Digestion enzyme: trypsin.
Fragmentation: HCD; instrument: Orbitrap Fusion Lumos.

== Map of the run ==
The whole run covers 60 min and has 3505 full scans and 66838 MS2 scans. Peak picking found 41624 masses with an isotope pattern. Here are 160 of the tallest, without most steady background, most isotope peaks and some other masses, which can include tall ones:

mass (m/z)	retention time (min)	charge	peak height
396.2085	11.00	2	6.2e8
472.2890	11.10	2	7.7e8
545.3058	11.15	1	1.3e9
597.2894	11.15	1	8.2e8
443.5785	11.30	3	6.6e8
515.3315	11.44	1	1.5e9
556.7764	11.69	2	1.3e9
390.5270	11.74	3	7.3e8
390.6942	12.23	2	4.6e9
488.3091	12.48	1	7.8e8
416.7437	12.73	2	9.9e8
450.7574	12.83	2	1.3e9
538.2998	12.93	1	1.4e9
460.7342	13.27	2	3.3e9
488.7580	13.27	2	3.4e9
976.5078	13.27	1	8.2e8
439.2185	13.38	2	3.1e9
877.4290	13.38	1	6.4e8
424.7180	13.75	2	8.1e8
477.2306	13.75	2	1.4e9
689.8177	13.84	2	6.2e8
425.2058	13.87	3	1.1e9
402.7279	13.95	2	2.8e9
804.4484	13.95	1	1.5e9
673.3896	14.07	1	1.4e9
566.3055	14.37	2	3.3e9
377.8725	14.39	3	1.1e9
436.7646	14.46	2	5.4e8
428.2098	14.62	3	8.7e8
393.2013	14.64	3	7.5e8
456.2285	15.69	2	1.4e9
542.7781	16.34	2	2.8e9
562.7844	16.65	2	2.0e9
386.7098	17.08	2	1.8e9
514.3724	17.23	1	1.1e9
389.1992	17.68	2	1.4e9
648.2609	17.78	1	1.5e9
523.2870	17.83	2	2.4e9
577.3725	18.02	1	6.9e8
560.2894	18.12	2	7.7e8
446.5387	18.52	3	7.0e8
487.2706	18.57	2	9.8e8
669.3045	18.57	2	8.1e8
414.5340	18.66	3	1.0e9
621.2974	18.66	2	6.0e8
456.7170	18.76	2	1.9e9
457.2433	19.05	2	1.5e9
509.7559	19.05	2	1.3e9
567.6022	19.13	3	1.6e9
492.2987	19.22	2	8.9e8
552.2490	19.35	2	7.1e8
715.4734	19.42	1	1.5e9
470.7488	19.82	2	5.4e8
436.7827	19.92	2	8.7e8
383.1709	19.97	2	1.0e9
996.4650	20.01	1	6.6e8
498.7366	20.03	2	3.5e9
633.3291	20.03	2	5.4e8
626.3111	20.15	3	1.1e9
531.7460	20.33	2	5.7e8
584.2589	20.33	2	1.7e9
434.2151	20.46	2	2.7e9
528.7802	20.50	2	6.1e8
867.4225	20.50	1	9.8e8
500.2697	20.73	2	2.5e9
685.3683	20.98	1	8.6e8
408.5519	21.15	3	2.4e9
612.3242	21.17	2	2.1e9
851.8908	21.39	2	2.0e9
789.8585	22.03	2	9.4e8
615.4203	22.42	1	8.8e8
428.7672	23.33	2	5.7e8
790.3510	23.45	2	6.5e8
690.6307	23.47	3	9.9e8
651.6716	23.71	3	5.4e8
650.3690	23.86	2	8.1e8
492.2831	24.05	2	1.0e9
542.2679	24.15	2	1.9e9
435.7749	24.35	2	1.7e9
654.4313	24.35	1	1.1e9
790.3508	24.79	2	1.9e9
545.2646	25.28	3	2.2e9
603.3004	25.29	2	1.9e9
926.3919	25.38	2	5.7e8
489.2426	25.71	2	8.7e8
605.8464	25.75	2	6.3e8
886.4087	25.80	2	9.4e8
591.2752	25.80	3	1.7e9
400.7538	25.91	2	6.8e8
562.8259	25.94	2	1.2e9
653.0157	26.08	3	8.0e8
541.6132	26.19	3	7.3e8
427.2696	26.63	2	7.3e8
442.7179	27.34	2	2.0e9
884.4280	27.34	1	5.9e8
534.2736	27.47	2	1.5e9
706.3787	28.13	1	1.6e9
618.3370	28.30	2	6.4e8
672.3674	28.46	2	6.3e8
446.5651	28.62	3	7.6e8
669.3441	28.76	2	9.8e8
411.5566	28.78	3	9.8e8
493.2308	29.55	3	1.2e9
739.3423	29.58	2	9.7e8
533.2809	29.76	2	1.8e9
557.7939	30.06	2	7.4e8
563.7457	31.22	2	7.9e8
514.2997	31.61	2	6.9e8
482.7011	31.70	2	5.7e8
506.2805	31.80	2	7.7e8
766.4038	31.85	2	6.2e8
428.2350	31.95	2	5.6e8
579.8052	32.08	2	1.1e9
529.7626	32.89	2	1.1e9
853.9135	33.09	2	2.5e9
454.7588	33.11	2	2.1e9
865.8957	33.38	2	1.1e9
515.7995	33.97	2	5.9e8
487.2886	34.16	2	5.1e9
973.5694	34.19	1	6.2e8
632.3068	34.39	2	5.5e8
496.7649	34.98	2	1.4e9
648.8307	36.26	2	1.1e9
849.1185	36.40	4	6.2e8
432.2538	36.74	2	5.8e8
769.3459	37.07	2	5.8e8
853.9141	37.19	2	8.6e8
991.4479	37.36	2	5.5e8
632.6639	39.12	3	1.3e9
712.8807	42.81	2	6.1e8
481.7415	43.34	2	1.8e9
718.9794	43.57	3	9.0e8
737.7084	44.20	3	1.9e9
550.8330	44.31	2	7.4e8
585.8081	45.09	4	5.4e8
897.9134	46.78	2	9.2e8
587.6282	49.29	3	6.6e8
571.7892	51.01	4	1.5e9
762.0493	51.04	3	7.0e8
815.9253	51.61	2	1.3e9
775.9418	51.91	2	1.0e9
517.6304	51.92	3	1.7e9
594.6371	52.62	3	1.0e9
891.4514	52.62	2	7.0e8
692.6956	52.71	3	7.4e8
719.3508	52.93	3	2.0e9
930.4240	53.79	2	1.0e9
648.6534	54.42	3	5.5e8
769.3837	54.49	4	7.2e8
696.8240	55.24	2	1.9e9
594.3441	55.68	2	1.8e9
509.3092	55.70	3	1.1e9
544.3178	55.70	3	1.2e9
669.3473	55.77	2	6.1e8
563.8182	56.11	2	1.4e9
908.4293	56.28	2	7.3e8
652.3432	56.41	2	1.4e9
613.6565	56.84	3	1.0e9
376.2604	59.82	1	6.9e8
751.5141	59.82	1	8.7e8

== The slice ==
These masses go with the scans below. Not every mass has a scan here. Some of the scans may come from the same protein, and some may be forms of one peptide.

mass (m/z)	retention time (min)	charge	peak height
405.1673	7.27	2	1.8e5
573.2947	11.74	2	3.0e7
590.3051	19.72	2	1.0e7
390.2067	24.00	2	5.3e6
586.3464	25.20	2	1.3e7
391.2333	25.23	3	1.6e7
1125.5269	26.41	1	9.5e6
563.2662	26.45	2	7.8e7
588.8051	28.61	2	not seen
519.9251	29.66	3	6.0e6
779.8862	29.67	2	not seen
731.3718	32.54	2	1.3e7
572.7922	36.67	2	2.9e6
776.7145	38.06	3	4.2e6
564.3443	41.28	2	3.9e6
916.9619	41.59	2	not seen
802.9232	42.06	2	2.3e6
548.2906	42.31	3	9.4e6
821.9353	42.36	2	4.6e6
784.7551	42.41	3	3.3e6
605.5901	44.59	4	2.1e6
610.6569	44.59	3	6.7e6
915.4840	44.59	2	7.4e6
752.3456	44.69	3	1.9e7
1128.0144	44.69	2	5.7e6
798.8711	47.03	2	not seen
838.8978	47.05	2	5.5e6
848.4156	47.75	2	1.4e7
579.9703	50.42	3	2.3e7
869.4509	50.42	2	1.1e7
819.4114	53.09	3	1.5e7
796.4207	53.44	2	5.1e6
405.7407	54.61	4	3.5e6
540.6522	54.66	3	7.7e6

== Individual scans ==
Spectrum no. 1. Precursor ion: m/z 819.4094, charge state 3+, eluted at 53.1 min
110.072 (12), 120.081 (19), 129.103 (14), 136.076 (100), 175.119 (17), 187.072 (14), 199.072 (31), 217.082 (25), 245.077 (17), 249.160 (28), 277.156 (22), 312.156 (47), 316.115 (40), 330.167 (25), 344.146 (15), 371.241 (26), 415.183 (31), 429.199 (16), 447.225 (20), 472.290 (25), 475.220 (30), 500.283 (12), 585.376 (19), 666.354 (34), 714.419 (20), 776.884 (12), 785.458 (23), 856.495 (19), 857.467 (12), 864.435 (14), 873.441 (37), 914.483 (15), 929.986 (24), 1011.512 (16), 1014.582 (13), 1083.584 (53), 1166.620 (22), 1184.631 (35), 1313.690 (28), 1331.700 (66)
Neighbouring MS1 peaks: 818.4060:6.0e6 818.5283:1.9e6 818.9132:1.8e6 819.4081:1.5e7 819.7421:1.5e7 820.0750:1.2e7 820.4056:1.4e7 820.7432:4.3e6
Fragment matches: Imm-F = 120.08, Imm-Y = 136.08, y1 = 175.12, b2-H2O = 199.07, b2 = 217.08, internal LY-CO = 249.16, internal LY = 277.16, b3-H2O = 312.16, b3 = 330.17, y3 = 371.24, y4 = 472.29, b4-H2O = 475.22, y5 = 585.38, y6 = 714.42, y7 = 785.46, y8 = 856.50, y11-H2O = 1083.58
Best candidate: ESLYLAD(cam)EVFMSGTAAEITPVR, probability 15%; or ESLYLADEVFM(cam)SGTAAEITPVR, probability 10%; or ESLYLADE(cam)VFMSGTAAEITPVR, probability 10%; or another sequence or form, probability 65%
Too few site-determining ions to place the modification firmly.

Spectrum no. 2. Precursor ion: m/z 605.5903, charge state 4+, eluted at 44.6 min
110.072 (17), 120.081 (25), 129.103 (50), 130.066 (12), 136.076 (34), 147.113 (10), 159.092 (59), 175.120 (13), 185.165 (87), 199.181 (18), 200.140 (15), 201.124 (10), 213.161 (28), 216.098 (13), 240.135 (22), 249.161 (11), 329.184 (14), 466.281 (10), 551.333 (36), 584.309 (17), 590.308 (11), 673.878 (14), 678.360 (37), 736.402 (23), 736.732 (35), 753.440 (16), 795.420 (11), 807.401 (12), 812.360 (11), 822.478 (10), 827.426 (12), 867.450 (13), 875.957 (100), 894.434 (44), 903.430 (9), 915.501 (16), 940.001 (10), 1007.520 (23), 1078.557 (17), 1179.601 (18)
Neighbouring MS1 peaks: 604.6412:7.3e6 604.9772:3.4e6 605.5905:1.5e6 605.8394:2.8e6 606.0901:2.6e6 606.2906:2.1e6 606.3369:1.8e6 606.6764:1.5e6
Fragment matches: Imm-Y = 136.08, y1 = 175.12, a2 = 185.17, internal AK = 200.14, internal SL = 201.12, b2 = 213.16, internal GSLA = 329.18, y3 = 466.28, y15+++ = 584.31, y10++ = 590.31, y5 = 678.36, y20+++ = 736.40, y20+++ M+1 = 736.73, y6 = 807.40, y14++ = 827.43, y15-NH3++ = 867.45, y15++ = 875.96, y7 = 894.43, y16++ = 940.00, y8 = 1007.52, y9 = 1078.56, y10 = 1179.60
Best candidate: LVGSLAKPPTYLTALSEPDKYR, probability 99%

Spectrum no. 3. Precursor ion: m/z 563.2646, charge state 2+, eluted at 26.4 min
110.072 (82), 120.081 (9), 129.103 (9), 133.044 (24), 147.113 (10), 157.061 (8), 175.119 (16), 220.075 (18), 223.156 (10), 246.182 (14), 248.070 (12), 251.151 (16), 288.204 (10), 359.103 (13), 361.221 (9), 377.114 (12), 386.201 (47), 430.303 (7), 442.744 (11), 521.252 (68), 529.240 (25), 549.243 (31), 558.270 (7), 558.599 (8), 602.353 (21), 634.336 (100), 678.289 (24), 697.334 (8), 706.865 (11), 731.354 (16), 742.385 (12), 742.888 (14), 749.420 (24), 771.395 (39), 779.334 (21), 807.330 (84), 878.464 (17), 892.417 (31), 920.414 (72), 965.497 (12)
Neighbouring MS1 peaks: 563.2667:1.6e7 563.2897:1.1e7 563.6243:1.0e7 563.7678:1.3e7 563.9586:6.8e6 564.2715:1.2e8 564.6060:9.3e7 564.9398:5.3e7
Fragment matches: Imm-F = 120.08, y1-H2O = 129.10, a1 = 133.04, y1 = 147.11, a2 = 220.08, y2 = 246.18, b2 = 248.07, b3-H2O = 359.10, b3 = 377.11, y4 = 430.30, y6 = 602.35, y7 = 749.42, y8 = 878.46, y9 = 965.50
Best candidate: C(cam)SEFGDAIVK, probability 99%

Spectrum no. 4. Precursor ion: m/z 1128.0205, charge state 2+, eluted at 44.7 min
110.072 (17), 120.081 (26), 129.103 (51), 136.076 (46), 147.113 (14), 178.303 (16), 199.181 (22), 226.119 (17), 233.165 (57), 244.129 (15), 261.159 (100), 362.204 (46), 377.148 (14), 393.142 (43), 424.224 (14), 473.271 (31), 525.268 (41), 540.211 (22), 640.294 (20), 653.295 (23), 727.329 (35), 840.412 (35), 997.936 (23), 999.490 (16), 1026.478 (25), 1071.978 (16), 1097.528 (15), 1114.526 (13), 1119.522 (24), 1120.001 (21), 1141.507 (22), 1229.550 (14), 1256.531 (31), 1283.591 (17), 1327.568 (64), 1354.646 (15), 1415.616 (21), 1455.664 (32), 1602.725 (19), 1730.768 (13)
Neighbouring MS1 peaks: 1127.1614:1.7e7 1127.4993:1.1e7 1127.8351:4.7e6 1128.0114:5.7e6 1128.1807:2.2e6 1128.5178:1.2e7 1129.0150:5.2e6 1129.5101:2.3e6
Fragment matches: Imm-F = 120.08, y1-H2O = 129.10, Imm-Y = 136.08, y1 = 147.11, a2 = 233.17, y2-NH3 = 244.13, b2 = 261.16, y3 = 362.20, internal NDF = 377.15, internal YND = 393.14, b3 = 424.22, y4 = 525.27, internal FYND = 540.21, y5 = 640.29, b5 = 653.30, y6 = 727.33, y7 = 840.41, b17++ = 997.94, b8 = 999.49, y9 = 1026.48, b9 = 1114.53, y10 = 1141.51, b10 = 1229.55, y11 = 1256.53, y12 = 1327.57, b12 = 1415.62, y13 = 1455.66, y14 = 1602.73, b15 = 1730.77
Best candidate: IFYNDFKADDADLSDYTNK, probability 90%

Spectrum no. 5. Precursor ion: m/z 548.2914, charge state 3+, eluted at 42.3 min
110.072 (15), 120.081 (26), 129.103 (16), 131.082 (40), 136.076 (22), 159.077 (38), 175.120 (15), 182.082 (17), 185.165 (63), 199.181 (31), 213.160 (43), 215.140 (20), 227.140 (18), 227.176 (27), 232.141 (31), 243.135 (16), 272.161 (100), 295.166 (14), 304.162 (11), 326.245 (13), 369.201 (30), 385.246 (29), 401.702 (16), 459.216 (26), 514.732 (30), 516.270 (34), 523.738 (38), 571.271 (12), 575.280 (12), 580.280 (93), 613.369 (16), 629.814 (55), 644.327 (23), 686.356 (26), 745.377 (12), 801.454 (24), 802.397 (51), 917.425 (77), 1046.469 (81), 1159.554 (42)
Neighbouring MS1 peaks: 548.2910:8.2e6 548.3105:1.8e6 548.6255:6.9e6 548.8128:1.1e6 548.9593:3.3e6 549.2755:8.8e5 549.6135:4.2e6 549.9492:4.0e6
Fragment matches: Imm-H = 110.07, Imm-F = 120.08, a2 = 131.08, b2 = 159.08, y1 = 175.12, internal LV-CO = 185.17, internal LL-CO = 199.18, internal LV = 213.16, internal LE-CO = 215.14, internal LL = 227.18, y2 = 232.14, internal LE = 243.14, b3 = 272.16, internal LLV = 326.25, y3 = 369.20, b4 = 385.25, y7++ = 401.70, y8++ = 459.22, y9-H2O++ = 514.73, y4 = 516.27, y9++ = 523.74, y10-H2O++ = 571.27, y10++ = 580.28, y11++ = 629.81, y5 = 644.33, y12++ = 686.36, y6 = 745.38, y7 = 802.40, y8 = 917.43, y9 = 1046.47, y10 = 1159.55
Best candidate: SALLVLEDGTQFHGR, probability 99%

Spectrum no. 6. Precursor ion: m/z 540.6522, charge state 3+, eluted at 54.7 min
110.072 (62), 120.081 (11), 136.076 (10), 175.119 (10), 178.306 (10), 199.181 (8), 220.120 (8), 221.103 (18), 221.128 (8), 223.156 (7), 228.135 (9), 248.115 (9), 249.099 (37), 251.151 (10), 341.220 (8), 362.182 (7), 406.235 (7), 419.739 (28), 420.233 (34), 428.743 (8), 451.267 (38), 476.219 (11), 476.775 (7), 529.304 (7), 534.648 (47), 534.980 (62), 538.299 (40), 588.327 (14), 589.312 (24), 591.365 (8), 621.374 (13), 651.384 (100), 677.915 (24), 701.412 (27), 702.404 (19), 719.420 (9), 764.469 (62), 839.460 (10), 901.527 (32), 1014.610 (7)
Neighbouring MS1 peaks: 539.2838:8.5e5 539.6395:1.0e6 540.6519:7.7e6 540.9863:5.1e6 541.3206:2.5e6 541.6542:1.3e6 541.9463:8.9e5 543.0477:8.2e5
Fragment matches: Imm-H = 110.07, Imm-Y = 136.08, y1 = 175.12, internal HL-CO = 223.16, internal LN = 228.14, b2-H2O = 248.12, b2-NH3 = 249.10, internal HL = 251.15, internal LNL = 341.22, b3-NH3 = 362.18, b7-H2O++ = 419.74, b7-NH3++ = 420.23, b7++ = 428.74, y3 = 451.27, b8-NH3++ = 476.78, p-H2O+++ = 534.65, p-NH3+++ = 534.98, y4 = 538.30, b5-H2O = 588.33, b5-NH3 = 589.31, y10++ = 621.37, y5 = 651.38, y11++ = 677.92, b6-H2O = 701.41, b6 = 719.42, y6 = 764.47, b7-NH3 = 839.46, y7 = 901.53, y8 = 1014.61
Best candidate: QHLNLLHILSLYR, probability 99%

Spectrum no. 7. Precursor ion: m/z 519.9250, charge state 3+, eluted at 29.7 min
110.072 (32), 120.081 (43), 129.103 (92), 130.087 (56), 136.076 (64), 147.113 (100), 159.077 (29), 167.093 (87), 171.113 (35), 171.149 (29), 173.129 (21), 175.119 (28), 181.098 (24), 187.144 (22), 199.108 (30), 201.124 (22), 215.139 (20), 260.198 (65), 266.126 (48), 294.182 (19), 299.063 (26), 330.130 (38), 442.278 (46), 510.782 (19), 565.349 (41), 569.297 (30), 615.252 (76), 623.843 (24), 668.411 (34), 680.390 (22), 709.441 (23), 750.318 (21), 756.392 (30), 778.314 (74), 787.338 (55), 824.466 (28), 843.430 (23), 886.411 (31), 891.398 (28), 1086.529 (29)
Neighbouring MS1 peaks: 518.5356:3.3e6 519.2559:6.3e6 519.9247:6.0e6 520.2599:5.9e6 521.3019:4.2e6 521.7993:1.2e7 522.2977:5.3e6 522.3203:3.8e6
Fragment matches: Imm-H = 110.07, y1-H2O = 129.10, y1-NH3 = 130.09, y1 = 147.11, b2 = 159.08, y6 = 787.34, y7 = 886.41, y9 = 1086.53
Best candidate: TGEAISLVC(cam)VDEHK, probability 90%

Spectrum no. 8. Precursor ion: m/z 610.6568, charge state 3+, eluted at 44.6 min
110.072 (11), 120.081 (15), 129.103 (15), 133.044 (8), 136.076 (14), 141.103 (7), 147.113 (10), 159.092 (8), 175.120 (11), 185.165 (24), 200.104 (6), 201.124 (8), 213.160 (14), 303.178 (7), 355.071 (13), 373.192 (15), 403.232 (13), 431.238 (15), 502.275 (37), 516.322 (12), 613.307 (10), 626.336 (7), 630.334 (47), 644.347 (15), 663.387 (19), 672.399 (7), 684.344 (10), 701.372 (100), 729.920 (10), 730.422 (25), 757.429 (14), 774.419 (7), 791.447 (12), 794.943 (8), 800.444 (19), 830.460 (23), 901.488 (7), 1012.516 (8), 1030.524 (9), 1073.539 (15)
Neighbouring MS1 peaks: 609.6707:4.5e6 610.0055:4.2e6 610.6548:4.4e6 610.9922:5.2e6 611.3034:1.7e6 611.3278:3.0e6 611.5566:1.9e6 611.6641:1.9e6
Fragment matches: Imm-C(cam) = 133.04, y1 = 175.12, a2 = 185.17, internal AQ = 200.10, internal VT = 201.12, b2 = 213.16, y2 = 303.18, b3 = 373.19, y3 = 431.24, y4 = 502.28, y5-NH3 = 613.31, b6-H2O = 626.34, y5 = 630.33, b6 = 644.35, y6-NH3 = 684.34, y6 = 701.37, b7 = 757.43, y7 = 800.44, b10-H2O = 1012.52, b10 = 1030.52, y10 = 1073.54
Best candidate: VLC(cam)VTALGESVAQAQQR, probability 99%

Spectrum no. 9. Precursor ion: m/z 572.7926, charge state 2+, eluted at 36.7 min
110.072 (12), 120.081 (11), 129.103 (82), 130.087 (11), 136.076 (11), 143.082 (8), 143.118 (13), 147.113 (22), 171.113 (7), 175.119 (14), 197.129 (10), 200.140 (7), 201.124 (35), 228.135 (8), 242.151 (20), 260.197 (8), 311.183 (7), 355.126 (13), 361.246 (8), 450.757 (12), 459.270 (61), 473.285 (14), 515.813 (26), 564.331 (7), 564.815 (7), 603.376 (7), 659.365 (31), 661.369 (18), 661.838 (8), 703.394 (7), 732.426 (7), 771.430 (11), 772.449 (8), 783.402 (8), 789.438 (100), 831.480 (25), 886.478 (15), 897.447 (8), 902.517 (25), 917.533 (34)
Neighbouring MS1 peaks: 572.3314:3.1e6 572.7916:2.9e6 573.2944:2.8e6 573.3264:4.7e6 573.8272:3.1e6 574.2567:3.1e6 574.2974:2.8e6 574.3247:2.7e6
Fragment matches: y1 = 175.12, b3-H2O = 355.13, y4 = 473.29, y5 = 659.37, y6 = 772.45
Best candidate: EENLWQVAR, probability 90%
Likely interfering peptide: DLKGEIETLK [z=2] - y1 = 147.11, y2 = 260.20, y3 = 361.25, y5 = 603.38, y7 = 789.44, y8 = 917.53

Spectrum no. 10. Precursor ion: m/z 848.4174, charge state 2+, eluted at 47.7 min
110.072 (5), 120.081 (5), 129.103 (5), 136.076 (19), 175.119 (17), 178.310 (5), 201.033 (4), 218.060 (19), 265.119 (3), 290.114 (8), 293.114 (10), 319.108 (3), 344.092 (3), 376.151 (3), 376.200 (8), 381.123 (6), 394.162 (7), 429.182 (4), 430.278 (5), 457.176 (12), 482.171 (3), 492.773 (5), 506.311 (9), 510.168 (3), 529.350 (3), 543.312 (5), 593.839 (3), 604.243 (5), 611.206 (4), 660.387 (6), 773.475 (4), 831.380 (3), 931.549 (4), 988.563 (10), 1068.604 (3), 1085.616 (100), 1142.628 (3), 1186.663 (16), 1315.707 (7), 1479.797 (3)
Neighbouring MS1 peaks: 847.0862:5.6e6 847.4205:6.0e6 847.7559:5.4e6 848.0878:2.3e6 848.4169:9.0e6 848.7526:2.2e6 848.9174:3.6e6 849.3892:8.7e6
Fragment matches: Imm-Y = 136.08, y1 = 175.12, b2 = 218.06, internal YE-CO = 265.12, internal YE = 293.11, internal YET-H2O = 376.15, b3 = 381.12, internal YET = 394.16, y4 = 430.28, a4 = 482.17, b4 = 510.17, y5 = 529.35, y11++ = 543.31, y12++ = 593.84, y6 = 660.39, y7 = 773.48, y9 = 931.55, y10 = 988.56, y11 = 1085.62, y12 = 1186.66, y13 = 1315.71
Best candidate: GC(cam)YETPGGTIMVAALR, probability 99%

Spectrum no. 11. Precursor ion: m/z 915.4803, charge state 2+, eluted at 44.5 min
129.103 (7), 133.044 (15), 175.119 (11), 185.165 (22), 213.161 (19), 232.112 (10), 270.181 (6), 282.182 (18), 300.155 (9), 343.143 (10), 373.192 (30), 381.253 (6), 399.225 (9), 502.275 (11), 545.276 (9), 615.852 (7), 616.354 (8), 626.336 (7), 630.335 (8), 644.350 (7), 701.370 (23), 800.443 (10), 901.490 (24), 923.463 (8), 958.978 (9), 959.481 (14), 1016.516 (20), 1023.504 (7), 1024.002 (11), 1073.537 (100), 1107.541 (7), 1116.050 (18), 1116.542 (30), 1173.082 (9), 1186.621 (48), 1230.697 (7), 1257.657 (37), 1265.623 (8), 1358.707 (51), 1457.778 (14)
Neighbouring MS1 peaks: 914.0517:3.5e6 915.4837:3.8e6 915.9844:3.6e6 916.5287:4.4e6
The same neutral mass as scan 8, in a different charge state and at about the same time. The peaks in common include that scan's b3, b6, y1, y4, y5, y6, y7 and y10.
Fragment matches: Imm-C(cam) = 133.04, y1 = 175.12, a2 = 185.17, b2 = 213.16, internal LGE = 300.16, b3 = 373.19, y4 = 502.28, a6 = 616.35, b6-H2O = 626.34, y5 = 630.34, b6 = 644.35, y6 = 701.37, y7 = 800.44, y9 = 1016.52, y10 = 1073.54, y11 = 1186.62, y12 = 1257.66, y13 = 1358.71, y14 = 1457.78
Best candidate: VLC(cam)VTALGESVAQAQQR, probability 99%

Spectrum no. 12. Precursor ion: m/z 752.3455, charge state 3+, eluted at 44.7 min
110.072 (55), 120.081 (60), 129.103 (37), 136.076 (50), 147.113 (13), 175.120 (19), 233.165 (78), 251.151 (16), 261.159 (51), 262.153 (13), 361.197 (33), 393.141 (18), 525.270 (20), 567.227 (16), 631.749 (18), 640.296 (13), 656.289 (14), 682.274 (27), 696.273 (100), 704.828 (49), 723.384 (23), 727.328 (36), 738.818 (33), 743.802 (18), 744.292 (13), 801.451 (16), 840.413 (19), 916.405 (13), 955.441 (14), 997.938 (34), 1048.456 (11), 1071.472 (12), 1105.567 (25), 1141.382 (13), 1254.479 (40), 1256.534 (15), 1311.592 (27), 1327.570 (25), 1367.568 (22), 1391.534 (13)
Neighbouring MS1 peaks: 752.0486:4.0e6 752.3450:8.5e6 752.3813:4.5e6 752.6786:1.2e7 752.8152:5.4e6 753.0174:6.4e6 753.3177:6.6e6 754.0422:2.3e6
Same neutral mass as scan 4, at another charge and at about the same time. Shared peaks include that scan's b17++, y1, y4, y5, y6, y7, y11 and y12.
Fragment matches: Imm-F = 120.08, y1-H2O = 129.10, Imm-Y = 136.08, y1 = 147.11, a2 = 233.17, b2 = 261.16, internal YND = 393.14, y4 = 525.27, y5 = 640.30, y6 = 727.33, y7 = 840.41, y16++ = 916.41, y8 = 955.44, b17++ = 997.94, y18++ = 1071.47, y11 = 1256.53, y12 = 1327.57
Best candidate: IFYNDFKADDADLSDYTNK, probability 99%

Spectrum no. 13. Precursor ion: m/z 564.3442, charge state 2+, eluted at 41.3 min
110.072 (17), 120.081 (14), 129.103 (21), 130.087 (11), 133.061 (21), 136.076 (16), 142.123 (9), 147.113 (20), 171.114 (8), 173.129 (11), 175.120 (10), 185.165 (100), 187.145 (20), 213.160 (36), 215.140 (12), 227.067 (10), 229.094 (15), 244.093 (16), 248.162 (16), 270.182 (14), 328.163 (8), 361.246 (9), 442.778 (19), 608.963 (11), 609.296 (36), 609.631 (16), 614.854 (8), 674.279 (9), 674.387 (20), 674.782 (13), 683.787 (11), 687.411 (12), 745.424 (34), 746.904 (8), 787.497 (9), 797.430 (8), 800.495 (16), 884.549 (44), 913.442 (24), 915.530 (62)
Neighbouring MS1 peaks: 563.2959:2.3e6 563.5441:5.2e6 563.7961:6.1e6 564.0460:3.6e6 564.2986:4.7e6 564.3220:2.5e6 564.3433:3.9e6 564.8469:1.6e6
Fragment matches: y1 = 175.12, a2 = 185.17, b2 = 213.16, b3 = 270.18, y6 = 674.39, y7 = 745.42, y9 = 915.53
Best candidate: LVGLAGSELIR, probability 99%

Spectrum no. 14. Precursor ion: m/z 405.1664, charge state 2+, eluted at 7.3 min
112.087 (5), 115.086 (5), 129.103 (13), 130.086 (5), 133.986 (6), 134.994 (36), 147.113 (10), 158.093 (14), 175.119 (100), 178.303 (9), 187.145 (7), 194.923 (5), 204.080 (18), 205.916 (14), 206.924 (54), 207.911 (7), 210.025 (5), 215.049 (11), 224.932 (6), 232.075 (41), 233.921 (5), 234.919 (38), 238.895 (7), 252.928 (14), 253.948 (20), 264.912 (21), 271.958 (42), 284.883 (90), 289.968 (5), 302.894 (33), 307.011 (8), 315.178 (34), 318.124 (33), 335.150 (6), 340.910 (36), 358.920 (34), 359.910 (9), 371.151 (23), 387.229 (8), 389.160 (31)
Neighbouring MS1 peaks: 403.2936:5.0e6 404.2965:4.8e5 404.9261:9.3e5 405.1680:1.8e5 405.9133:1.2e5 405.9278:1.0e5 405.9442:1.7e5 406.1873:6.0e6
Fragment matches: nothing assigned
Best candidate: no reliable match

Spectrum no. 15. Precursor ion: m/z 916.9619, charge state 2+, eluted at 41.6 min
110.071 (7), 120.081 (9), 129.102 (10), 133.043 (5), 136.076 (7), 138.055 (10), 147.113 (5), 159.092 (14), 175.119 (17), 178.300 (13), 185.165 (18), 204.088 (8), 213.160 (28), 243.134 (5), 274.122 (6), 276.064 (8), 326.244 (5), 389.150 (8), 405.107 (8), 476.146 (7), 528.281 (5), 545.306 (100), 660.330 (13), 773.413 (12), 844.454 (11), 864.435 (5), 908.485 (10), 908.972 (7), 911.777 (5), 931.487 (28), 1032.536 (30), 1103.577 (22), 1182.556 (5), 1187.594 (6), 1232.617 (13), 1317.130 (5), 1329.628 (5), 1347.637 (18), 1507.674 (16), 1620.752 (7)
Fragment matches: Imm-C(cam) = 133.04, y1 = 175.12, a2 = 185.17, b2 = 213.16, internal LC(cam) = 274.12, internal C(cam)D = 276.06, b3 = 326.24, internal LC(cam)D = 389.15, internal C(cam)DE = 405.11, internal C(cam)DEA = 476.15, y5-NH3 = 528.28, y5 = 545.31, y6 = 660.33, y7 = 773.41, y8 = 844.45, y9 = 931.49, y10 = 1032.54, y11 = 1103.58, y12 = 1232.62, y13-H2O = 1329.63, y13 = 1347.64, y14 = 1507.67, y15 = 1620.75
Best candidate: VLLC(cam)DEATSALDPATTR, probability 99%

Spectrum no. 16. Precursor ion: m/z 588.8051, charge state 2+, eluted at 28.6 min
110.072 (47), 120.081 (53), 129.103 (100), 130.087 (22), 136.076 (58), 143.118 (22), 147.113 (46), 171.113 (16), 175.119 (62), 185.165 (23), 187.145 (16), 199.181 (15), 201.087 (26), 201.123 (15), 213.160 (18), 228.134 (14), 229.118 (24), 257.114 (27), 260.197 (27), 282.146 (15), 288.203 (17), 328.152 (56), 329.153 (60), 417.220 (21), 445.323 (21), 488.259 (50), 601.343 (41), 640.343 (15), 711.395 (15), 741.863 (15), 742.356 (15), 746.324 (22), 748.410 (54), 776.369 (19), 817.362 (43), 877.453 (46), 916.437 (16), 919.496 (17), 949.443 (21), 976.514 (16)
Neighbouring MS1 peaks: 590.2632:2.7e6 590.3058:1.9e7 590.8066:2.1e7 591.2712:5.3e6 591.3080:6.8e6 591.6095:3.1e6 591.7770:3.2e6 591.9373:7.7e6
Fragment matches: nothing assigned
Best candidate: no confident match

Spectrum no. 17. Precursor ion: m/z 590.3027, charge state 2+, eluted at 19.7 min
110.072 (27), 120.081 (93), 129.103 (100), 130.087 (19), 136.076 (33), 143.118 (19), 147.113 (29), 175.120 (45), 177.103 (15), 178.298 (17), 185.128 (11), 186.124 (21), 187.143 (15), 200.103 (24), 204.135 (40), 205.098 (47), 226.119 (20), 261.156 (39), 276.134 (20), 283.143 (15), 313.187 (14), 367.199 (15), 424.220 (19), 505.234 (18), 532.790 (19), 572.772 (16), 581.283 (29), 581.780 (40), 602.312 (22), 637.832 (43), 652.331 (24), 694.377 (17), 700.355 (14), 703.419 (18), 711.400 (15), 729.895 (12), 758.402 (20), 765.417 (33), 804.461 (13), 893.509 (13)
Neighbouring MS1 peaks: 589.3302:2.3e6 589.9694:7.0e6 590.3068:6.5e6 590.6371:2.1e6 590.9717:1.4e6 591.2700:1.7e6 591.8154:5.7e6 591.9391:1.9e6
Fragment matches: y1-H2O = 129.10, y1-NH3 = 130.09, Imm-Y = 136.08, y1 = 147.11, y2-H2O = 186.12, y2 = 204.14, y3 = 367.20, y9++ = 532.79, y5 = 652.33, y6 = 765.42, y7 = 893.51
Best candidate: DGNKLD(cam)LYGK, probability 70%; or another sequence or form, probability 30%

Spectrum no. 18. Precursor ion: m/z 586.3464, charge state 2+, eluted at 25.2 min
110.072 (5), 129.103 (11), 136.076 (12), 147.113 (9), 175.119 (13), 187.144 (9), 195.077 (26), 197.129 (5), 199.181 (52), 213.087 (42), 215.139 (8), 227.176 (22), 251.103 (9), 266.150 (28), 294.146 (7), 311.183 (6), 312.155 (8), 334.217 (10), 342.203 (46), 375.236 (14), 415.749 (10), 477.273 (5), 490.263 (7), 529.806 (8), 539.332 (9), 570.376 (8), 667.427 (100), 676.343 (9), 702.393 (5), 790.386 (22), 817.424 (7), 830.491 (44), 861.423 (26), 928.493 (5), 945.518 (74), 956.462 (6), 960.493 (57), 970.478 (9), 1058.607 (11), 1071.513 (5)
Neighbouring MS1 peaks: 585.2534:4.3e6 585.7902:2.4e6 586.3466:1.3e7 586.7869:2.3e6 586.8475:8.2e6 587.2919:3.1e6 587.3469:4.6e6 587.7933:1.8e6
Fragment matches: y1-H2O = 129.10, Imm-Y = 136.08, y1 = 147.11, a2 = 199.18, b2 = 227.18, internal PGR = 311.18, y6++ = 334.22, b3 = 342.20, y7++ = 415.75, y9++ = 529.81, y5 = 570.38, y6 = 667.43, y7 = 830.49, y8-NH3 = 928.49, y8 = 945.52, y9 = 1058.61
Best candidate: LLDYPGRPLK, probability 99%

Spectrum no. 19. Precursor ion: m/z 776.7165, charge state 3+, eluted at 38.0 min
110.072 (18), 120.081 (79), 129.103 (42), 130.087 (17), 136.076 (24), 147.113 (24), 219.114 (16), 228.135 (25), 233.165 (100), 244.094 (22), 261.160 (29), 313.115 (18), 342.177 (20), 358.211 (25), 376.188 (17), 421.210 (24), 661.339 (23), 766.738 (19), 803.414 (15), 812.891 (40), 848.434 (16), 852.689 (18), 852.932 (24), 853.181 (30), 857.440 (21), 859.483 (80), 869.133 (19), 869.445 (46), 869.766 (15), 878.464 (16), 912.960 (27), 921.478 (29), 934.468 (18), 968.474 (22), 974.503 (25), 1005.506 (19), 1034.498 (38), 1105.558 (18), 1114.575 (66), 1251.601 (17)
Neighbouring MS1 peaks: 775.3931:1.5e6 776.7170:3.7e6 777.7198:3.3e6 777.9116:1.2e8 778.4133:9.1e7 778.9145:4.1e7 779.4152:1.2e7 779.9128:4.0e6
Fragment matches: Imm-F = 120.08, y1-H2O = 129.10, y1-NH3 = 130.09, Imm-Y = 136.08, y1 = 147.11, a2 = 233.17, internal DQ = 244.09, b2 = 261.16, y4 = 358.21, b3 = 376.19, y15++ = 812.89, y8 = 859.48, y16++ = 869.45, y17++ = 912.96, y18-NH3++ = 968.47, y9 = 974.50, b18++ = 1034.50, y11 = 1251.60
Best candidate: FIDQSISANTNYDPTRFPGGK, probability 99%

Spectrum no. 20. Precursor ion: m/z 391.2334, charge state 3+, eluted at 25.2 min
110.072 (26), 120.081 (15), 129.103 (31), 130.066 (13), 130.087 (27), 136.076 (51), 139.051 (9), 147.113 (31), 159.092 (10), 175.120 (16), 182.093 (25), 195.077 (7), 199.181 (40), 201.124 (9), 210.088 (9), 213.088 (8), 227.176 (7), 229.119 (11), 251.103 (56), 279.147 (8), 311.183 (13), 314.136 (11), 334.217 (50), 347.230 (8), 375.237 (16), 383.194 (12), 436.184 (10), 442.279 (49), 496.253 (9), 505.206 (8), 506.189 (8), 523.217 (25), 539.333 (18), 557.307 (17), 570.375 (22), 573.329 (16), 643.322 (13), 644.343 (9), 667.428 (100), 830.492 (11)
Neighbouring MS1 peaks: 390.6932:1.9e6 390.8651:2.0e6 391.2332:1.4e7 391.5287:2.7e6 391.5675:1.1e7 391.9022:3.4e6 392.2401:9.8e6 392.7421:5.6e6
Same neutral mass as scan 18, at another charge and at about the same time. The peaks in common include that scan's b2, y1, y5, y6, y6++ and y7.
Fragment matches: y1-H2O = 129.10, y1-NH3 = 130.09, Imm-Y = 136.08, y1 = 147.11, a2 = 199.18, internal LD-CO = 201.12, b2 = 227.18, internal LD = 229.12, internal PGR = 311.18, y6++ = 334.22, y5 = 570.38, y6 = 667.43, y7 = 830.49
Best candidate: LLDYPGRPLK, probability 99%

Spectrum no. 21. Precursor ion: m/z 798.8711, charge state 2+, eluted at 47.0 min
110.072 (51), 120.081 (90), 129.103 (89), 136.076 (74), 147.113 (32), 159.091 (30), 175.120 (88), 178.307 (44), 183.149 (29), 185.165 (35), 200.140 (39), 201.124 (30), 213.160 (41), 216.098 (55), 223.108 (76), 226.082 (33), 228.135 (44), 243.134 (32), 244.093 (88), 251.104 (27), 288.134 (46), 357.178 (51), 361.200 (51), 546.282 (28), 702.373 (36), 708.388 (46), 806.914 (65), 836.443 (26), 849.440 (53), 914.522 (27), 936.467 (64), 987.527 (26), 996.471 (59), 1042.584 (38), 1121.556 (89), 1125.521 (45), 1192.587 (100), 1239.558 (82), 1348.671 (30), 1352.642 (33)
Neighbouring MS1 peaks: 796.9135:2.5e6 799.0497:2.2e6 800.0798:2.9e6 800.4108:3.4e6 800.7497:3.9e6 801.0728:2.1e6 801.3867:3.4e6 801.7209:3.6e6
Fragment matches: Imm-F = 120.08, Imm-W = 159.09, y1 = 175.12, a2 = 216.10, b2-H2O = 226.08, b2 = 244.09, b3 = 357.18, y2 = 361.20, y5 = 708.39, y6 = 836.44, y7 = 996.47, y8 = 1125.52, y9 = 1239.56, y10 = 1352.64
Best candidate: NELNEC(cam)QSFLWR isolated at M+1, probability 99%

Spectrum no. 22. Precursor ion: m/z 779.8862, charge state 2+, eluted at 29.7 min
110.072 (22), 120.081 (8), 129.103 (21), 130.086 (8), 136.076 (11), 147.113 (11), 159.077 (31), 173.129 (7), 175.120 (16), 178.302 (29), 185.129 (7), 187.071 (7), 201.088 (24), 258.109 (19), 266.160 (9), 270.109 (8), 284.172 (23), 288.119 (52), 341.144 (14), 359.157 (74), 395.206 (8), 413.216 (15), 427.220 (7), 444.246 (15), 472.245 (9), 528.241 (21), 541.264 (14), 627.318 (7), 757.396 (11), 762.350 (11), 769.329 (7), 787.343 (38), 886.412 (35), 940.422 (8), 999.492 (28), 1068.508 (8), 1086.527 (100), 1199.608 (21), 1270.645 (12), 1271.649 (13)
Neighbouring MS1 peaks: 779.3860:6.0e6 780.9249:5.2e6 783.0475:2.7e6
Fragment matches: Imm-H = 110.07, y1-H2O = 129.10, y1-NH3 = 130.09, y1 = 147.11, b2 = 159.08, internal AI = 185.13, internal GE = 187.07, internal EA = 201.09, internal GEA = 258.11, y2-H2O = 266.16, b3-H2O = 270.11, y2 = 284.17, b3 = 288.12, b4-H2O = 341.14, b4 = 359.16, y3-H2O = 395.21, y3 = 413.22, a5 = 444.25, b5 = 472.25, y4 = 528.24, b6-H2O = 541.26, y5 = 627.32, y6-H2O = 769.33, y6 = 787.34, y7 = 886.41, y8 = 999.49, y9-H2O = 1068.51, y9 = 1086.53, y10 = 1199.61, y11 = 1270.65, y11 M+1 = 1271.65
Best candidate: TGEAISLVC(cam)VDEHK isolated at M+1, probability 99%

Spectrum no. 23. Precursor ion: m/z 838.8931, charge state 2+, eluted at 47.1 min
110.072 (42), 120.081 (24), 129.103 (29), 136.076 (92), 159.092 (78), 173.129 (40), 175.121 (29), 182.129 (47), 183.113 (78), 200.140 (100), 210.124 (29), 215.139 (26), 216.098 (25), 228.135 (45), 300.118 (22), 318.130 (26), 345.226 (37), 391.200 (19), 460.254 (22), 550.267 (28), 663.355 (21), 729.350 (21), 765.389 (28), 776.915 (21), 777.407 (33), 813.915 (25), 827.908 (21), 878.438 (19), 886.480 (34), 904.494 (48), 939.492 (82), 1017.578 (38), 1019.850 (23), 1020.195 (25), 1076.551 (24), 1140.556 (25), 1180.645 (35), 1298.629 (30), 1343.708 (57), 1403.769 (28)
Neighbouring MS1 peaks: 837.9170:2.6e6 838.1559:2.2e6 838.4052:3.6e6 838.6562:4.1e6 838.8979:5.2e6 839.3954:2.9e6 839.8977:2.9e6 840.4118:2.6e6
Fragment matches: Imm-F = 120.08, y1-H2O = 129.10, Imm-Y = 136.08, b2 = 216.10, y5 = 550.27, y6 = 663.36, y10 = 1140.56, y12 = 1298.63
Best candidate: NTYGTGC(cam)FLLMNTGK, probability 90%

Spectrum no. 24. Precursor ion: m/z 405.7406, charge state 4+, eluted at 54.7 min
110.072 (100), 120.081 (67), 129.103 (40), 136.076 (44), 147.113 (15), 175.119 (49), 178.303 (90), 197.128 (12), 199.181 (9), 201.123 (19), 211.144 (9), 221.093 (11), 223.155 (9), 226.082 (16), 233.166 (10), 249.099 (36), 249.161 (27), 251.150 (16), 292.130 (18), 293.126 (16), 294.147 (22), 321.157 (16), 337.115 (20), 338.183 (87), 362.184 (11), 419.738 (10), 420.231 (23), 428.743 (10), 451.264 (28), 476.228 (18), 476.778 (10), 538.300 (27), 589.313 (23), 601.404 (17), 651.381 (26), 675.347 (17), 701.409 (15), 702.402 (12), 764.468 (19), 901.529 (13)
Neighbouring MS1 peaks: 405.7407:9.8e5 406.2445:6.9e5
Same neutral mass as scan 6, in a different charge state and at about the same time. Shared peaks include that scan's b7++, y1, y3, y4, y5, y6 and y7.
Fragment matches: Imm-H = 110.07, Imm-Y = 136.08, y1 = 175.12, internal LS = 201.12, internal HL-CO = 223.16, b2-NH3 = 249.10, internal HL = 251.15, y2-NH3 = 321.16, y2 = 338.18, b3-NH3 = 362.18, b7-H2O++ = 419.74, b7-NH3++ = 420.23, b7++ = 428.74, y3 = 451.26, b4-NH3 = 476.23, y4 = 538.30, b5-NH3 = 589.31, y5 = 651.38, b6-H2O = 701.41, y6 = 764.47, y7 = 901.53
Best candidate: QHLNLLHILSLYR, probability 99%

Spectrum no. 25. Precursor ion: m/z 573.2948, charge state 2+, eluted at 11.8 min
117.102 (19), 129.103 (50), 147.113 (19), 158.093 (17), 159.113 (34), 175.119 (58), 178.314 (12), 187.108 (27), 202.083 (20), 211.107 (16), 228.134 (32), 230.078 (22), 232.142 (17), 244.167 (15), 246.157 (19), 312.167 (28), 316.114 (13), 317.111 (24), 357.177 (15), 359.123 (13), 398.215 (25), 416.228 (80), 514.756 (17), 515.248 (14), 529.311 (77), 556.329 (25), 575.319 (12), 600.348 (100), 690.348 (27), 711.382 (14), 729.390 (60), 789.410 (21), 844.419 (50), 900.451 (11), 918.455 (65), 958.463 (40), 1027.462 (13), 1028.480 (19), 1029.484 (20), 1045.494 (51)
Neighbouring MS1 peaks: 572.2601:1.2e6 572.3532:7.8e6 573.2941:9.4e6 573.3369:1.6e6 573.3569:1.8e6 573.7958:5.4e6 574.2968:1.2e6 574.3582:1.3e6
Fragment matches: y1-H2O = 129.10, y1 = 147.11, b2-NH3 = 211.11, b2 = 228.13, b3 = 357.18, y9-H2O++ = 514.76, y9-NH3++ = 515.25, y5 = 575.32, y6 = 690.35, y7 = 789.41, y8-H2O = 900.45, y8 = 918.46, y9-NH3 = 1029.48
Best candidate: VQEVDTQAQK, probability 99%

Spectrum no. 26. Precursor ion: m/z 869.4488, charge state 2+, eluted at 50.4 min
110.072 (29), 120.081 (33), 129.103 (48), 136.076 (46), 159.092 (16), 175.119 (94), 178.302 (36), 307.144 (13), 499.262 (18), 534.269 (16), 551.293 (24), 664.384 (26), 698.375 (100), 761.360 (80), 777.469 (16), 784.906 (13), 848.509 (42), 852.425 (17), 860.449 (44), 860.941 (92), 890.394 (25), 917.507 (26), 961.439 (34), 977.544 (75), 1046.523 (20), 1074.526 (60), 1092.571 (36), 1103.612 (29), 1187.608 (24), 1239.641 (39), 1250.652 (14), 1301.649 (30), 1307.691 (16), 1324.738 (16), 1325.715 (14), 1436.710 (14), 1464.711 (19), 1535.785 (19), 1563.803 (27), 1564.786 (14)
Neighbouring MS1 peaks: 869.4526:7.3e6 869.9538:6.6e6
Fragment matches: Imm-F = 120.08, Imm-Y = 136.08, y1 = 175.12, b5 = 499.26, y4-NH3 = 534.27, y4 = 551.29, y5 = 664.38, y11++ = 698.38, b7 = 761.36, y6 = 777.47, y7 = 848.51, p-H2O++ = 860.45, p-NH3++ = 860.94, b8 = 890.39, b9 = 961.44, y8 = 977.54, a10 = 1046.52, b10 = 1074.53, y9 = 1092.57, b11 = 1187.61, y10 = 1239.64, b12 = 1301.65, b13 = 1464.71, a14 = 1535.79, b14 = 1563.80
Best candidate: IGGDRFDEAIINYVR, probability 99%

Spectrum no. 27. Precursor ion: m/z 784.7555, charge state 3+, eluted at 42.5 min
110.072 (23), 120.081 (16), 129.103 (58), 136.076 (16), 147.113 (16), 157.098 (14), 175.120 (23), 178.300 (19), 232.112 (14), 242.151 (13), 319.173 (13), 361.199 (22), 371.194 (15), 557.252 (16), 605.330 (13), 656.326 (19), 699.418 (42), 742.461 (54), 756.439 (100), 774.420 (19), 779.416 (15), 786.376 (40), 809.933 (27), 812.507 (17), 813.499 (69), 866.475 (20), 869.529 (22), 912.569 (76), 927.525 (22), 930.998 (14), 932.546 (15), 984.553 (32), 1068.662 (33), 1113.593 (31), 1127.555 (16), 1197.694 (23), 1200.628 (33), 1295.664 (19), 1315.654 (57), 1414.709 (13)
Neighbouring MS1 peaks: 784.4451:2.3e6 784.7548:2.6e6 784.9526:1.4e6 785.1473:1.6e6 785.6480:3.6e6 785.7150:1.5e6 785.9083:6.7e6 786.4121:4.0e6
Fragment matches: Imm-H = 110.07, y1-H2O = 129.10, y1 = 147.11, y7 = 605.33, y10 = 932.55
Best candidate: KLEEGLEDGLAHQTLLGVTGSGK, probability 60%; or another sequence or form, probability 40%

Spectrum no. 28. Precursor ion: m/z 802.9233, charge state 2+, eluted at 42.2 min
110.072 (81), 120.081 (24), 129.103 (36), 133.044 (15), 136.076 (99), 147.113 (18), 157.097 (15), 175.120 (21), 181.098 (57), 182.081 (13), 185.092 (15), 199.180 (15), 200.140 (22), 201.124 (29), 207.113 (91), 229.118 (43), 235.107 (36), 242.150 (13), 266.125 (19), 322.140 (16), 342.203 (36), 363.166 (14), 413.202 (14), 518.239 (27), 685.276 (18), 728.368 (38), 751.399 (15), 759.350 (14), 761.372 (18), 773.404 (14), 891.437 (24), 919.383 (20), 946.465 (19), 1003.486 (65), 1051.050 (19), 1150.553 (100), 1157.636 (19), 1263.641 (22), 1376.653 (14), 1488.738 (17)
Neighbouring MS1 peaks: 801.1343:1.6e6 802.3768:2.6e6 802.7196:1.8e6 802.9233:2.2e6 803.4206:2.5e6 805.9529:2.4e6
Fragment matches: nothing assigned
Best candidate: no confident match

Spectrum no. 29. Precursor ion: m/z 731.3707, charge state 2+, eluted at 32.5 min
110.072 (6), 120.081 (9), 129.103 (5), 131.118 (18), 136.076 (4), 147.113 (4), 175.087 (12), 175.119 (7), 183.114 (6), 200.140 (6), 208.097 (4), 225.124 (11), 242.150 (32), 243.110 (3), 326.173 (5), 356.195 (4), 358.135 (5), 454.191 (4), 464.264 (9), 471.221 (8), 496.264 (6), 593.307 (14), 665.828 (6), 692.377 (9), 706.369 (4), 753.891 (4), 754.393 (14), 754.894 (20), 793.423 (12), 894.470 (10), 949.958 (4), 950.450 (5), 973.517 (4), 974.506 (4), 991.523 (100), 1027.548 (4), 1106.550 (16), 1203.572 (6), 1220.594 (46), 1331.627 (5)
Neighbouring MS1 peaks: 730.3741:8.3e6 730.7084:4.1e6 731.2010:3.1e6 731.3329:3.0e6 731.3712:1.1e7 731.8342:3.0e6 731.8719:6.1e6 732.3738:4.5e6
Fragment matches: Imm-F = 120.08, y1 = 175.12, b2-NH3 = 225.12, b2 = 242.15, internal QN = 243.11, b3 = 356.20, internal QND = 358.14, b4-NH3 = 454.19, b4 = 471.22, y9++ = 496.26, y12-H2O++ = 665.83, y8 = 894.47, y9-H2O = 973.52, y9 = 991.52, y10 = 1106.55, y11-NH3 = 1203.57, y11 = 1220.59, y12-NH3 = 1331.63
Best candidate: LQNDPATVE(me)SFAR, probability 35%; or another sequence or form, probability 65%

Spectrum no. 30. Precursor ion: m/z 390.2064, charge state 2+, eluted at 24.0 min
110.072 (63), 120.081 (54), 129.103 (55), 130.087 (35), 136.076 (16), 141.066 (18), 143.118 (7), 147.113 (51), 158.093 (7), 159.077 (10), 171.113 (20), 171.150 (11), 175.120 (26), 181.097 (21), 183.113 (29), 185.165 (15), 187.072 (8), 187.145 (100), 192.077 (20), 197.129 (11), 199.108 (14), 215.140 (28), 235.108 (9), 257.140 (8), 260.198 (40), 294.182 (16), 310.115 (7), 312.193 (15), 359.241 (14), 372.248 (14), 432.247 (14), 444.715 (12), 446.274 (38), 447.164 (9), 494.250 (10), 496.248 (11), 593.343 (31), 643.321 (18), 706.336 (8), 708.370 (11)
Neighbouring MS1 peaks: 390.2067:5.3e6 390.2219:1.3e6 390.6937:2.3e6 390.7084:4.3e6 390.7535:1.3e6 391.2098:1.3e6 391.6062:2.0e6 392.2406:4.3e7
Fragment matches: Imm-F = 120.08, y1-NH3 = 158.09, a2 = 159.08, y1 = 175.12, b2 = 187.07, y3 = 359.24, y4 = 446.27, y5 = 593.34, y6 = 708.37
Best candidate: ADFSLAR, probability 98%

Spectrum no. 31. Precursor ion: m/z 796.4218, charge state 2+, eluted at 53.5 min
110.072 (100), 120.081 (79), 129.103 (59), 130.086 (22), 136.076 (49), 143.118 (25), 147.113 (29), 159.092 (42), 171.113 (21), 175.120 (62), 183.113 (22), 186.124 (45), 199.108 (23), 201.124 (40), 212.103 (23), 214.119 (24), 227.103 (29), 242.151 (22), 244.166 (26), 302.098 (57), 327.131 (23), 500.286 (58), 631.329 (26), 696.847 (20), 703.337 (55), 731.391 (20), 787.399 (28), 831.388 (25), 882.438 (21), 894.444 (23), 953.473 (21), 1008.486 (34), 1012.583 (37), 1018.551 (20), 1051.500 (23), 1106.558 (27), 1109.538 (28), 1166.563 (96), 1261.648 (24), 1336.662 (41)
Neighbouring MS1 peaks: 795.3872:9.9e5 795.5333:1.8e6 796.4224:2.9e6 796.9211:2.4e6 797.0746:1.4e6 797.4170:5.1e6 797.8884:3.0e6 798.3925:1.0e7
Fragment matches: a2 = 129.10, Imm-Y = 136.08, Imm-W = 159.09, y1 = 175.12, internal GVG = 214.12, y10-H2O++ = 631.33, y5 = 731.39, p-H2O++ = 787.40, y6 = 894.44, y7 = 1008.49, y8 = 1109.54, y9 = 1166.56, y10-H2O = 1261.65, y11 = 1336.66
Best candidate: VGVGLGTNYEQWLR, probability 90%

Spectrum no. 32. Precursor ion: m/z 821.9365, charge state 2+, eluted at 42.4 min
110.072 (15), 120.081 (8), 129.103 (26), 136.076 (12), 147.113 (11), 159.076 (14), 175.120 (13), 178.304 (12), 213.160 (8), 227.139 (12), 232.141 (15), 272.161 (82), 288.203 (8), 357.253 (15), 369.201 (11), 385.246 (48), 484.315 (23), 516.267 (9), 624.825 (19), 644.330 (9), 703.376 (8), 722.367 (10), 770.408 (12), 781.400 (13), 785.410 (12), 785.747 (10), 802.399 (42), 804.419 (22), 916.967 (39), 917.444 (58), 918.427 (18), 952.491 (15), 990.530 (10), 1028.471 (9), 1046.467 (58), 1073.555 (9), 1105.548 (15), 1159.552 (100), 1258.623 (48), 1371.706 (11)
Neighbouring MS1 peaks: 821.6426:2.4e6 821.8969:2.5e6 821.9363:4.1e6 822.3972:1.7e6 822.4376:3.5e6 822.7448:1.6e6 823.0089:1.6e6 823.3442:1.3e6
The same neutral mass as scan 5, at another charge and at about the same time. The peaks in common include that scan's y1, y2, y3, y4, y5, y7, y9 and y10.
Fragment matches: Imm-H = 110.07, Imm-F = 120.08, b2 = 159.08, y1 = 175.12, internal LV = 213.16, y2 = 232.14, b3 = 272.16, a4 = 357.25, y3 = 369.20, b4 = 385.25, b5 = 484.32, y4 = 516.27, y5 = 644.33, y7 = 802.40, y9 = 1046.47, y10 = 1159.55, y11 = 1258.62, y12 = 1371.71
Best candidate: SALLVLEDGTQFHGR, probability 99%

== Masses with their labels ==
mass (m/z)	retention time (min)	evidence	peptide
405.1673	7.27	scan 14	unlabelled
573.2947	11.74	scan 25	VQEVDTQAQK
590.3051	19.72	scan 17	DGNKLD(cam)LYGK (uncertain)
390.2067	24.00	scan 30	ADFSLAR
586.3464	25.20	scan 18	LLDYPGRPLK
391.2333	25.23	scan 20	LLDYPGRPLK
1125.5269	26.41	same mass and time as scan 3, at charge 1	C(cam)SEFGDAIVK
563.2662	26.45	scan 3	C(cam)SEFGDAIVK
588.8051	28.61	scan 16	unlabelled
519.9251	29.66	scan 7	TGEAISLVC(cam)VDEHK
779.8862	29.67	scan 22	TGEAISLVC(cam)VDEHK isolated at M+1
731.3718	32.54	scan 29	LQNDPATVE(me)SFAR (only a guess)
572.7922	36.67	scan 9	EENLWQVAR
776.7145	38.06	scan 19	FIDQSISANTNYDPTRFPGGK
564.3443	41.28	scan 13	LVGLAGSELIR
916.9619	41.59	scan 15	VLLC(cam)DEATSALDPATTR
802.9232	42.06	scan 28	unlabelled
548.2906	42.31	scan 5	SALLVLEDGTQFHGR
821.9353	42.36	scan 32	SALLVLEDGTQFHGR
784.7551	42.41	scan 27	KLEEGLEDGLAHQTLLGVTGSGK (uncertain)
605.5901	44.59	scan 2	LVGSLAKPPTYLTALSEPDKYR
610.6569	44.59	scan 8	VLC(cam)VTALGESVAQAQQR
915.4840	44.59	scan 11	VLC(cam)VTALGESVAQAQQR
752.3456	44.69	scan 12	IFYNDFKADDADLSDYTNK
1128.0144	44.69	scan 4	IFYNDFKADDADLSDYTNK
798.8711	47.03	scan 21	NELNEC(cam)QSFLWR isolated at M+1
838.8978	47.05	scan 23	NTYGTGC(cam)FLLMNTGK
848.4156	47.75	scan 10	GC(cam)YETPGGTIMVAALR
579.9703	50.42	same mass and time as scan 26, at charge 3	IGGDRFDEAIINYVR
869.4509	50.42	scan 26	IGGDRFDEAIINYVR
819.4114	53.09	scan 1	ESLYLAD(cam)EVFMSGTAAEITPVR (only a guess)
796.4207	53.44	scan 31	VGVGLGTNYEQWLR
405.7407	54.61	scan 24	QHLNLLHILSLYR
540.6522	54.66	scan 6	QHLNLLHILSLYR